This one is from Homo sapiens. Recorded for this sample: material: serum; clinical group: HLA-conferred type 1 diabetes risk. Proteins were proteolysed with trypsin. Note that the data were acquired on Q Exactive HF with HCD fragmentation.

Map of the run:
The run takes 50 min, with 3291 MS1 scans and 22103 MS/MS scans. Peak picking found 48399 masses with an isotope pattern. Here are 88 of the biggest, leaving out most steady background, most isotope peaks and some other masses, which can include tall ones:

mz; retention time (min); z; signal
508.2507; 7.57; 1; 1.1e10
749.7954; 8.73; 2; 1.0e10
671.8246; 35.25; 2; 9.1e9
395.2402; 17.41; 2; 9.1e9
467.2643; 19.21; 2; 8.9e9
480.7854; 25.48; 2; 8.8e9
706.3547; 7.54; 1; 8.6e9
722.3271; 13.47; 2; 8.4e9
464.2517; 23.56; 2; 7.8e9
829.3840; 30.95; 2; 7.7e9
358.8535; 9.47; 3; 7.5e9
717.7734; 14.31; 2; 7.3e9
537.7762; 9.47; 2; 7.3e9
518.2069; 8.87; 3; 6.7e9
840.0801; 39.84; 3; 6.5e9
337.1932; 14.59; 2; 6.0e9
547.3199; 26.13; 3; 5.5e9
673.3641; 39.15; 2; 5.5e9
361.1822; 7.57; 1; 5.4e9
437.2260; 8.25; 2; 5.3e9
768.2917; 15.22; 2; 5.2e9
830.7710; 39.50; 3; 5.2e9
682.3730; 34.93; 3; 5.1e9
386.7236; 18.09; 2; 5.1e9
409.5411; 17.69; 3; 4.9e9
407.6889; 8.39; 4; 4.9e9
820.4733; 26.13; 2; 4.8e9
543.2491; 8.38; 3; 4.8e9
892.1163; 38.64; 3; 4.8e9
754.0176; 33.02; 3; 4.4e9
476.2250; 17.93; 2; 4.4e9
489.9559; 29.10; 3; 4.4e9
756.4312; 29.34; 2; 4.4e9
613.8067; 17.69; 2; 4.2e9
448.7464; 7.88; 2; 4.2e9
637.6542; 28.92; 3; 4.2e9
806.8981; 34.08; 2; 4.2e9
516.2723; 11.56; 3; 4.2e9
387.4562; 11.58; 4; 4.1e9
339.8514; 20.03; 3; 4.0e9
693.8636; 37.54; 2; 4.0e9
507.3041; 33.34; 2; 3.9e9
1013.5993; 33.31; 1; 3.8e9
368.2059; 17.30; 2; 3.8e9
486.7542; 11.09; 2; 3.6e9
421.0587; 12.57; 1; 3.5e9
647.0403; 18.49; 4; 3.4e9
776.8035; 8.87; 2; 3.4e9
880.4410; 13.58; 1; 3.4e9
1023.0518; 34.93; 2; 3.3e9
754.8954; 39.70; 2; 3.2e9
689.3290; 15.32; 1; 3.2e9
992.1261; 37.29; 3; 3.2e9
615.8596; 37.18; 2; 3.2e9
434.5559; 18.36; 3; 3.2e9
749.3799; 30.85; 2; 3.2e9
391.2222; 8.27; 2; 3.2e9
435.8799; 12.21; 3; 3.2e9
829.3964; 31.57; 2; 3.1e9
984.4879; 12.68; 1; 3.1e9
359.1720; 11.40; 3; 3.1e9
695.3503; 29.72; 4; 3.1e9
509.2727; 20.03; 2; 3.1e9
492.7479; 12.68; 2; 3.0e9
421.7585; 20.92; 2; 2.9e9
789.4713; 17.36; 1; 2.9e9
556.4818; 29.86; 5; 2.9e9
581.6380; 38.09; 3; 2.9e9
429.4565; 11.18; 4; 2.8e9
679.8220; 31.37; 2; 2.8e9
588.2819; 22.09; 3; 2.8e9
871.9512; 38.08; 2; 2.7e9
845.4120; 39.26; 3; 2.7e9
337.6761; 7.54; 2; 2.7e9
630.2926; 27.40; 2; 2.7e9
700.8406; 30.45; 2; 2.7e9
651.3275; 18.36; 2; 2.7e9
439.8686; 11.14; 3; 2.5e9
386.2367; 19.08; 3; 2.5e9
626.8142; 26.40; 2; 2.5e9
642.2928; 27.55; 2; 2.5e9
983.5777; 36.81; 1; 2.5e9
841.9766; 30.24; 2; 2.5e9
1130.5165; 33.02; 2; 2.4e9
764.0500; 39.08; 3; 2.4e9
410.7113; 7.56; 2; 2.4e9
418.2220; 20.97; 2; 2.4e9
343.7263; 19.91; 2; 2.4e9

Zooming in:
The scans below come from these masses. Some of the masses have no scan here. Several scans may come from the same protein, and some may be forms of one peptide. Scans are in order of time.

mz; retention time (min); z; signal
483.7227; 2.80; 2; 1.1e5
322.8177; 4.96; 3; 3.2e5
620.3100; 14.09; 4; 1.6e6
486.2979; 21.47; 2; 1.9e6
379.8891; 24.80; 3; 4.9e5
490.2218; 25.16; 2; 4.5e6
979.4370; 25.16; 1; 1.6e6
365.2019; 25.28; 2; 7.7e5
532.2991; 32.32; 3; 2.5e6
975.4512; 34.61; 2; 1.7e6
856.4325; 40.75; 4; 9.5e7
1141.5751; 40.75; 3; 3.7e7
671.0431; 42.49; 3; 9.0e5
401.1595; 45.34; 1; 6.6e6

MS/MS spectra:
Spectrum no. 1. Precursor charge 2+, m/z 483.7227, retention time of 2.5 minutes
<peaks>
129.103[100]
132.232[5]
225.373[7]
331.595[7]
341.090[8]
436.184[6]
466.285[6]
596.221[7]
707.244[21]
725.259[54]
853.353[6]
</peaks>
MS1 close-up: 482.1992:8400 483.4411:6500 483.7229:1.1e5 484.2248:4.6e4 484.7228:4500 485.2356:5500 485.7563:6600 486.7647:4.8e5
Best match: LKEC(cam)C(cam)EK, probability 0.90
Identified fragments: 129.103 (y1-H2O), 436.184 (y3), 596.221 (y4), 707.244 (y5-H2O), 725.259 (y5), 853.353 (y6)

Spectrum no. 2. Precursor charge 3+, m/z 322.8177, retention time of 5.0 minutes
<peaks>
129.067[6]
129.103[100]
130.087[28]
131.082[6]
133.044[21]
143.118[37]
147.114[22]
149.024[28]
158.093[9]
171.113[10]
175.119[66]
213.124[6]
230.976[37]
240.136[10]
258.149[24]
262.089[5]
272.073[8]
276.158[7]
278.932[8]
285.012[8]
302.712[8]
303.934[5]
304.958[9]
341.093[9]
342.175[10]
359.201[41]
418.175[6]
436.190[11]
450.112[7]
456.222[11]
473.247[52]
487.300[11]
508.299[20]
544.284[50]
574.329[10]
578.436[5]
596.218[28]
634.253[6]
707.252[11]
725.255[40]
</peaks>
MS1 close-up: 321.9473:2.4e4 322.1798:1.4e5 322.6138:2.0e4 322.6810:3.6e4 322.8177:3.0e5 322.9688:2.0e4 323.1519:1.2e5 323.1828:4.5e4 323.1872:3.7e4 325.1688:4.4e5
Same neutral mass as scan 1, in a different charge state, but 2 min later. The peaks in common include that scan's y3, y4 and y5.
Best match: LKEC(cam)C(cam)EK, probability 0.90
Identified fragments: 129.103 (y1-H2O), 130.087 (y1-NH3), 133.044 (immonium C(cam)), 147.114 (y1), 258.149 (y2-H2O), 276.158 (y2), 418.175 (y3-H2O), 436.190 (y3), 450.112 (internal EC(cam)C(cam)), 596.218 (y4), 707.252 (y5-H2O), 725.255 (y5)

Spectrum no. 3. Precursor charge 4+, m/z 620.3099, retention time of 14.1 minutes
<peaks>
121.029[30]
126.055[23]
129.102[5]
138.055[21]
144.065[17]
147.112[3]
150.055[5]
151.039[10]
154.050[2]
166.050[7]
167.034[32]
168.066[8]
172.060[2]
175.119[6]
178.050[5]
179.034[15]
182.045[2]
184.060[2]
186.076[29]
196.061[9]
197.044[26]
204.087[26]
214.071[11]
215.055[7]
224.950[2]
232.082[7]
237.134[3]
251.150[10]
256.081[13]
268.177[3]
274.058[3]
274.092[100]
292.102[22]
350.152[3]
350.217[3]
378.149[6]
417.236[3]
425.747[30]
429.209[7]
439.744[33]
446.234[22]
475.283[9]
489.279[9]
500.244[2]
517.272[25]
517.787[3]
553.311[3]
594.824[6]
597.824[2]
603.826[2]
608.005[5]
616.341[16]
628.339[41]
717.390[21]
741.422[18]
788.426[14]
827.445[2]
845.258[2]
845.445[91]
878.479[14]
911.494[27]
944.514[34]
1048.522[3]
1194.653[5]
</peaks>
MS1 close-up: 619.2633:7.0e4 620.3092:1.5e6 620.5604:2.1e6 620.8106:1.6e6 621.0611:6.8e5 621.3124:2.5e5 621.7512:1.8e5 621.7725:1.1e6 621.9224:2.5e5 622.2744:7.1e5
Best match: KRVEDLHVGATVAPSSR plus O-linked sugar of composition HexNAc1Hex1NeuAc1 (+656.228 Da), site not determined, probability 0.90
Identified fragments: 138.055 (HexNAc fragment), 144.065 (HexNAc fragment), 168.066 (HexNAc-2H2O), 175.119 (y1), 186.076 (HexNAc-H2O), 204.087 (HexNAc), 237.134 (internal HV), 251.150 (internal LH), 268.177 (b2-NH3), 274.092 (NeuAc-H2O), 292.102 (NeuAc), 350.217 (internal LHV), 429.209 (y4-NH3), 439.744 (b7²⁺), 446.234 (y4), 489.279 (b8²⁺), 500.244 (y5-NH3), 517.272 (y5), 517.787 (b9²⁺), 553.311 (b10²⁺), 594.824 (b11-H2O²⁺), 597.824 (y12²⁺), 603.826 (b11²⁺), 608.005 (Y0³⁺), 616.341 (y6), 628.339 (b5), 717.390 (y7), 741.422 (b6), 788.426 (y8), 827.445 (y9-H2O), 845.445 (y9), 878.479 (b7), 911.494 (Y0²⁺), 944.514 (y10), 1194.653 (y12)

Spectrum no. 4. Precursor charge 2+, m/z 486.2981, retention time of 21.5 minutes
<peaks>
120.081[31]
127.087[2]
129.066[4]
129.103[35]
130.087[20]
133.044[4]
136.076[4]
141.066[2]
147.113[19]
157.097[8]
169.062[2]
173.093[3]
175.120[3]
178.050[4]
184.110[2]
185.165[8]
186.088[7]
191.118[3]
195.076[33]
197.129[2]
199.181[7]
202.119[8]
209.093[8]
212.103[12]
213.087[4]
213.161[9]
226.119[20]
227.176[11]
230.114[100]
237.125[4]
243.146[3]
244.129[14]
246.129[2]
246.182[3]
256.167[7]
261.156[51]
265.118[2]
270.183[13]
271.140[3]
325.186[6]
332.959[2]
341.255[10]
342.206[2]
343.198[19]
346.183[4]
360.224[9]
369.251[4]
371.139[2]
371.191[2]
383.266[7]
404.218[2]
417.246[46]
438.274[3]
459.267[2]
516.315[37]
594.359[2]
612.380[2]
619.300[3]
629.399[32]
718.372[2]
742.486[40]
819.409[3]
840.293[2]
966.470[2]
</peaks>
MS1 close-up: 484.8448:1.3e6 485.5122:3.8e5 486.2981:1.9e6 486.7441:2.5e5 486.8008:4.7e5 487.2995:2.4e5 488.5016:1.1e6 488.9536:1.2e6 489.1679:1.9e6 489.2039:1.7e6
Best match: TQILVGVNK, probability 0.99
Identified fragments: 129.103 (y1-H2O), 130.087 (y1-NH3), 147.113 (y1), 157.097 (internal VG), 185.165 (internal LV-CO), 199.181 (internal IL-CO), 202.119 (a2), 212.103 (b2-H2O), 213.087 (b2-NH3), 213.161 (internal LV), 227.176 (internal IL), 230.114 (b2), 243.146 (y2-H2O), 244.129 (y2-NH3), 256.167 (internal VGV), 261.156 (y2), 270.183 (internal LVG), 271.140 (internal GVN), 325.186 (b3-H2O), 343.198 (b3), 360.224 (y3), 369.251 (internal LVGV), 383.266 (internal ILVG), 417.246 (y4), 438.274 (b4-H2O), 516.315 (y5), 594.359 (b6-H2O), 629.399 (y6), 742.486 (y7)

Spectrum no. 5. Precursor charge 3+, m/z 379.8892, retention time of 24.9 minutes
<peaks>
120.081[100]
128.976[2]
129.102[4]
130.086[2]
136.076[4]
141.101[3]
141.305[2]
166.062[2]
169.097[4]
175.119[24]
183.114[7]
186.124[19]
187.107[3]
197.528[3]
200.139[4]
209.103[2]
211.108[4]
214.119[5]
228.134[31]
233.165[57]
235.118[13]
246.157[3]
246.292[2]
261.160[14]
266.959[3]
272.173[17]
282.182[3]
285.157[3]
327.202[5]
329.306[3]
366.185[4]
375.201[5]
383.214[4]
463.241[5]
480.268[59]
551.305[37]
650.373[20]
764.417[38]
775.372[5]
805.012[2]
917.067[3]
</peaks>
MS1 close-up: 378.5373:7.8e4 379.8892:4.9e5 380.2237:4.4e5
Best match: LFINVAPHAR, probability 0.99
Identified fragments: 120.081 (immonium F), 141.101 (internal AP-CO), 169.097 (internal AP), 175.119 (y1), 186.124 (internal NV-CO), 200.139 (internal IN-CO), 209.103 (internal HA), 214.119 (internal NV), 228.134 (internal IN), 233.165 (a2), 235.118 (internal PH), 246.157 (y2), 261.160 (b2), 285.157 (internal NVA), 327.202 (internal INV), 366.185 (y3-NH3), 375.201 (internal FIN), 383.214 (y3), 463.241 (y4-NH3), 480.268 (y4), 551.305 (y5), 650.373 (y6), 764.417 (y7)

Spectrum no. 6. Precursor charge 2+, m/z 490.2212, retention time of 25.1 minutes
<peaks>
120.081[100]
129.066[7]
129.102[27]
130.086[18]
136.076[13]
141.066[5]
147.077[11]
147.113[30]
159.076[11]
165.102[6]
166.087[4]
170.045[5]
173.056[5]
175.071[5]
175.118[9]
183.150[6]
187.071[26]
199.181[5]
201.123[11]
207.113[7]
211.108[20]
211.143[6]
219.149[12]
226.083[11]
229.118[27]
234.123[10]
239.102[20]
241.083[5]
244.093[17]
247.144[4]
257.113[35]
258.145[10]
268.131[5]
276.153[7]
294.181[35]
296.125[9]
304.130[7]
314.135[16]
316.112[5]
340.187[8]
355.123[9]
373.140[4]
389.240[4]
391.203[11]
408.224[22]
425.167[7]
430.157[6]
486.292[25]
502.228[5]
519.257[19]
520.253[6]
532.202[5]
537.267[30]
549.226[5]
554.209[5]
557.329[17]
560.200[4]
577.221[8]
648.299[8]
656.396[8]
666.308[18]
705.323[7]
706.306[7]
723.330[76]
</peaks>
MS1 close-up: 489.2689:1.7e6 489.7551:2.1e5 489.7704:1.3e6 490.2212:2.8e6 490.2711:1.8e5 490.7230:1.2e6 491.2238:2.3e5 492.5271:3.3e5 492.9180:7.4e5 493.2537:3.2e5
Best match: (fo)-DLGEENFK, probability 0.85; something unlisted, probability 0.15
Identified fragments: 120.081 (immonium F), 129.102 (y1-H2O), 130.086 (y1-NH3), 147.113 (y1), 159.076 (internal GE-CO), 187.071 (internal GE), 226.083 (internal EN-H2O), 229.118 (a2), 239.102 (b2-H2O), 244.093 (internal EN), 257.113 (b2), 294.181 (y2), 296.125 (b3-H2O), 314.135 (b3), 316.112 (internal GEE), 408.224 (y3), 425.167 (b4-H2O), 430.157 (internal GEEN), 519.257 (y4-H2O), 537.267 (y4), 554.209 (b5-H2O), 648.299 (y5-H2O), 666.308 (y5), 705.323 (y6-H2O), 706.306 (y6-NH3), 723.330 (y6)

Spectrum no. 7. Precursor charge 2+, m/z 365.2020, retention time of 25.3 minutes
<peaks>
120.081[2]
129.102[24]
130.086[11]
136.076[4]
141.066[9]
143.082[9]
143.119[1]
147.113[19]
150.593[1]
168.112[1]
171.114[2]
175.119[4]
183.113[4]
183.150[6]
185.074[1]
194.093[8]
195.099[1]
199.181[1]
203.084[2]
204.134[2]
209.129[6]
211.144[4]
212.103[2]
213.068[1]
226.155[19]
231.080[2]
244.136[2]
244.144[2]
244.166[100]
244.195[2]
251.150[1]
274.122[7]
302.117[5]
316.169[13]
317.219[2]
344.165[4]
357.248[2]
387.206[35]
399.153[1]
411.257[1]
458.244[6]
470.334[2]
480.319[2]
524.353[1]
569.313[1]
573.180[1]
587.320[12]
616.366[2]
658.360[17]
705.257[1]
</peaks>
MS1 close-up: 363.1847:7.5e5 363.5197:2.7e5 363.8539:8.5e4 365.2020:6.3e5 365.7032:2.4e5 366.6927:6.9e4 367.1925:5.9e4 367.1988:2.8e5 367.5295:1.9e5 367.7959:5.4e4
Best match: M(ox)T(-h2o)AALPK, probability 0.90
Identified fragments: 129.102 (y1-H2O), 130.086 (y1-NH3), 143.082 (internal AA), 147.113 (y1), 183.150 (internal LP-CO), 203.084 (a2), 211.144 (internal LP), 213.068 (b2-H2O), 226.155 (y2-H2O), 231.080 (b2), 244.166 (y2), 274.122 (a3), 302.117 (b3), 357.248 (y3), 411.257 (y4-NH3)

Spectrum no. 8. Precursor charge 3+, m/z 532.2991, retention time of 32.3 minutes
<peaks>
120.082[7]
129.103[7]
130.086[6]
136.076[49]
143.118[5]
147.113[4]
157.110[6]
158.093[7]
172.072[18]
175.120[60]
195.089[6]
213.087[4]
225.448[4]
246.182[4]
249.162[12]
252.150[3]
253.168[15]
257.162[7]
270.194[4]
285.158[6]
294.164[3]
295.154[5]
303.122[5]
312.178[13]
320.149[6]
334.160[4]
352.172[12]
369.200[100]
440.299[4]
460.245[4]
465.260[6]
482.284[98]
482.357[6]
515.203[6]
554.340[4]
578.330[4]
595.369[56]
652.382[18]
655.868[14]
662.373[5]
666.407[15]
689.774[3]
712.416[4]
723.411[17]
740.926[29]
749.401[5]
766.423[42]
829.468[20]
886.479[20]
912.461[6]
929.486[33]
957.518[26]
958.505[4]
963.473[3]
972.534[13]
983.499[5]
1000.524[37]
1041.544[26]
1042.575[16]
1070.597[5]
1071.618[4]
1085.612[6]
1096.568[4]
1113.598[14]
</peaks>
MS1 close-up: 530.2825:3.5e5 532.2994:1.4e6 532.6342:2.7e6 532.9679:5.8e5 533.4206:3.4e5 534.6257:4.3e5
Best match: (carb)-AGLLRPDYALLGHR, probability 0.90
Identified fragments: 136.076 (immonium Y), 157.110 (y1-H2O), 158.093 (y1-NH3), 172.072 (b2), 175.120 (y1), 195.089 (internal GH), 213.087 (internal PD), 257.162 (a3), 270.194 (internal LR), 285.158 (b3), 295.154 (y2-NH3), 312.178 (y2), 352.172 (y3-NH3), 369.200 (y3), 440.299 (internal GLLR), 465.260 (y4-NH3), 482.284 (y4), 554.340 (b5), 595.369 (y5), 655.868 (y11²⁺), 666.407 (y6), 712.416 (y12²⁺), 740.926 (y13²⁺), 749.401 (b7-NH3), 766.423 (b7), 829.468 (y7), 912.461 (b8-NH3), 929.486 (b8), 972.534 (a9), 983.499 (b9-NH3), 1000.524 (b9), 1041.544 (y9), 1085.612 (a10), 1113.598 (b10)

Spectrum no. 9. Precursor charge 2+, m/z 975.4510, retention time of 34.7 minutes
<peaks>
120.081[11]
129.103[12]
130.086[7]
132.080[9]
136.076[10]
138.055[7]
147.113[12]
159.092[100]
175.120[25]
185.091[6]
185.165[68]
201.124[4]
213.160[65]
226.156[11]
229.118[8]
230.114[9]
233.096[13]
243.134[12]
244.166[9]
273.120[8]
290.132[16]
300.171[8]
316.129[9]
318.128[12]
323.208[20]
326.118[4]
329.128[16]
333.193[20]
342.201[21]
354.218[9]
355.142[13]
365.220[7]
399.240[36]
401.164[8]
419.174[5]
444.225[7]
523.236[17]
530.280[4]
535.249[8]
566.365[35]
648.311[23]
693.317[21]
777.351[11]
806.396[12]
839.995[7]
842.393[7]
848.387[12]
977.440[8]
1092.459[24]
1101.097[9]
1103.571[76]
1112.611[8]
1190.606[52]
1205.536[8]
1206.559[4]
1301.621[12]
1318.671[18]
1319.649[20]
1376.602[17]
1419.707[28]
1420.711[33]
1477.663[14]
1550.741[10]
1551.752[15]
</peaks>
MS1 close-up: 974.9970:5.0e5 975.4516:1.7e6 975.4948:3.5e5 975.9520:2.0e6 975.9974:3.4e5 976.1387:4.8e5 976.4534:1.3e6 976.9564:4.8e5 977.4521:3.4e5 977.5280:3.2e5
Best match: VLEMTGNIDEAEWEWK, probability 0.99
Identified fragments: 129.103 (y1-H2O), 130.086 (y1-NH3), 147.113 (y1), 159.092 (immonium W), 185.165 (a2), 213.160 (b2), 273.120 (internal TGN), 333.193 (y2), 342.201 (b3), 444.225 (y3-H2O), 648.311 (y4), 777.351 (y5), 848.387 (y6), 977.440 (y7), 1092.459 (y8), 1205.536 (y9), 1376.602 (y11), 1477.663 (y12)

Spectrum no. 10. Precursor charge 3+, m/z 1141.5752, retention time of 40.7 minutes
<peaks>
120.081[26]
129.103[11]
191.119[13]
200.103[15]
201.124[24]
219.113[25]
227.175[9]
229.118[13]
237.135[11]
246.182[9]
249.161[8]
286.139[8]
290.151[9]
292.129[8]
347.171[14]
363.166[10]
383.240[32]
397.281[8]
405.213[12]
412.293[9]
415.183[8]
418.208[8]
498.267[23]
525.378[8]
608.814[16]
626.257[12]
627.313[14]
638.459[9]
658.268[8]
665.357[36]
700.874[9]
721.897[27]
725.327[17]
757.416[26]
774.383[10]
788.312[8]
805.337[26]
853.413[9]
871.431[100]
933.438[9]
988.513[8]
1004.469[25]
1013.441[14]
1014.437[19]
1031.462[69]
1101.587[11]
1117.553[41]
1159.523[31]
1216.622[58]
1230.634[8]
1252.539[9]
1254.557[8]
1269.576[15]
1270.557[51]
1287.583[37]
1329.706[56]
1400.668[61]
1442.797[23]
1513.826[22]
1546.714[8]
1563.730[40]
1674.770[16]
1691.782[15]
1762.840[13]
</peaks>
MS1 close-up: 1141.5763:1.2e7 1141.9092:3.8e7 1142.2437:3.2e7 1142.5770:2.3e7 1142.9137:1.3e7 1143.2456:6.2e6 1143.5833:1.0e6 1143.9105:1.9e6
Best match: DLGEENFKALVLIAFAQYLQQC(cam)PFEDHVK, probability 0.99
Identified fragments: 120.081 (immonium F), 129.103 (y1-H2O), 191.119 (internal AF-CO), 200.103 (internal AQ), 201.124 (a2), 219.113 (internal AF), 227.175 (internal LI), 229.118 (b2), 237.135 (internal HV), 246.182 (y2), 286.139 (b3), 290.151 (internal AFA), 292.129 (internal QY), 347.171 (internal FAQ), 363.166 (internal AQY), 383.240 (y3), 397.281 (internal ALVL), 405.213 (internal QYL), 412.293 (internal KALV), 415.183 (b4), 418.208 (internal AFAQ), 498.267 (y4), 608.814 (b11²⁺), 626.257 (internal PFEDH), 627.313 (y5), 658.268 (b6), 665.357 (b12²⁺), 721.897 (b13²⁺), 725.327 (internal PFEDHV), 757.416 (b14²⁺), 774.383 (y6), 788.312 (b7-NH3), 805.337 (b7), 853.413 (y7-H2O), 871.431 (y7), 933.438 (b8), 1004.469 (b9), 1014.437 (y8-NH3), 1031.462 (y8), 1117.553 (b10), 1159.523 (y9), 1216.622 (b11), 1269.576 (y10-H2O), 1270.557 (y10-NH3), 1287.583 (y10), 1329.706 (b12), 1400.668 (y11), 1442.797 (b13), 1513.826 (b14), 1563.730 (y12), 1674.770 (y13-NH3), 1691.782 (y13)

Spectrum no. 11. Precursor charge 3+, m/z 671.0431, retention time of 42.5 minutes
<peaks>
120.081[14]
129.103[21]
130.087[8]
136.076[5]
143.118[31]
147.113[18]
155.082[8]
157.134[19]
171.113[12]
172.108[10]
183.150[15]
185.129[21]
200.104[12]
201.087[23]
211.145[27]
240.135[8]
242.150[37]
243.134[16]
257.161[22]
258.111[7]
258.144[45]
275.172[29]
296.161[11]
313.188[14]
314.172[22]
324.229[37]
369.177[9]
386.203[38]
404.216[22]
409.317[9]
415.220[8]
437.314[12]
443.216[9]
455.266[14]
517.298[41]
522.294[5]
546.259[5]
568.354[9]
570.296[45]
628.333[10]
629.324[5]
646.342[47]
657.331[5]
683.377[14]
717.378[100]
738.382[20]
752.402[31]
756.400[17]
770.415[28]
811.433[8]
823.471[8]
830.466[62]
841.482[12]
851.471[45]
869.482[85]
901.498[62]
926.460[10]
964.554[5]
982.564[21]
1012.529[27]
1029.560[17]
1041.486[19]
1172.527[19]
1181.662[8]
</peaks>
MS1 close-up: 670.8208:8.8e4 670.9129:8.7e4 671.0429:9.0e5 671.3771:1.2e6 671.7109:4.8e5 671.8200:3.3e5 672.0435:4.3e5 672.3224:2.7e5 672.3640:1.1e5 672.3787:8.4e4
Best match: LPLLMDSVIQALAELEQK, probability 0.99
Identified fragments: 129.103 (y1-H2O), 130.087 (y1-NH3), 147.113 (y1), 157.134 (internal AL-CO), 172.108 (internal QA-CO), 183.150 (a2), 185.129 (internal AL), 200.104 (internal QA), 201.087 (internal AE), 211.145 (b2), 242.150 (internal IQ), 243.134 (internal EL), 257.161 (y2-H2O), 258.111 (internal EQ), 258.144 (y2-NH3), 275.172 (y2), 296.161 (internal LAE-H2O), 313.188 (internal IQA), 314.172 (internal LAE), 324.229 (b3), 386.203 (y3-H2O), 404.216 (y3), 409.317 (a4), 415.220 (internal DSVI), 437.314 (b4), 443.216 (internal AELE), 455.266 (internal PLLM), 517.298 (y4), 568.354 (b5), 570.296 (internal PLLMD), 628.333 (y5-H2O), 646.342 (y5), 657.331 (internal PLLMDS), 683.377 (b6), 717.378 (y6), 752.402 (b7-H2O), 770.415 (b7), 830.466 (y7), 841.482 (a8), 851.471 (b8-H2O), 869.482 (b8), 901.498 (y8), 964.554 (b9-H2O), 982.564 (b9), 1012.529 (y9-NH3), 1029.560 (y9), 1181.662 (b11)

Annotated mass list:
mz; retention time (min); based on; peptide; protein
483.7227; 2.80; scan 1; LKEC(cam)C(cam)EK; ALB (or a close relative)
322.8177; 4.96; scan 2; LKEC(cam)C(cam)EK; ALB (or a close relative)
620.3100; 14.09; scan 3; KRVEDLHVGATVAPSSR plus O-linked sugar of composition HexNAc1Hex1NeuAc1 (+656.228 Da), site not determined; SERPINA5
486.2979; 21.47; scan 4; TQILVGVNK; BCHE
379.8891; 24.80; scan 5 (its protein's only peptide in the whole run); LFINVAPHAR; ADAMTS13 (rests on one peptide)
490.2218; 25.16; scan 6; (fo)-DLGEENFK; ALB
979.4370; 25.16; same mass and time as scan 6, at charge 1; (fo)-DLGEENFK; ALB
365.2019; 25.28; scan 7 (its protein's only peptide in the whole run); M(ox)T(-h2o)AALPK; PCSK1 (rests on one peptide)
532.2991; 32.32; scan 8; (carb)-AGLLRPDYALLGHR; PGLYRP2
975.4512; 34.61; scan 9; VLEMTGNIDEAEWEWK; BCHE
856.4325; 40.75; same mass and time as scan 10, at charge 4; DLGEENFKALVLIAFAQYLQQC(cam)PFEDHVK; ALB
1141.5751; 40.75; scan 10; DLGEENFKALVLIAFAQYLQQC(cam)PFEDHVK; ALB
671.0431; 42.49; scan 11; LPLLMDSVIQALAELEQK; PGLYRP2
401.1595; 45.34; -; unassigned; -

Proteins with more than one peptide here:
- Scans 1, 2, 6 and 10: 3 peptides of Albumin (ALB, P02768). These scans cover residues 37-65 and 299-305 of its 609 residues. 1 of the peptides could also come from a close relative.
- Scans 4 and 9: 2 peptides of Cholinesterase (BCHE, P06276). These scans cover residues 343-351 and 557-572 of its 602 residues.
- Scans 8 and 11: 2 peptides of N-acetylmuramoyl-L-alanine amidase (PGLYRP2, Q96PD5). These scans cover residues 23-40 and 510-523 of its 576 residues.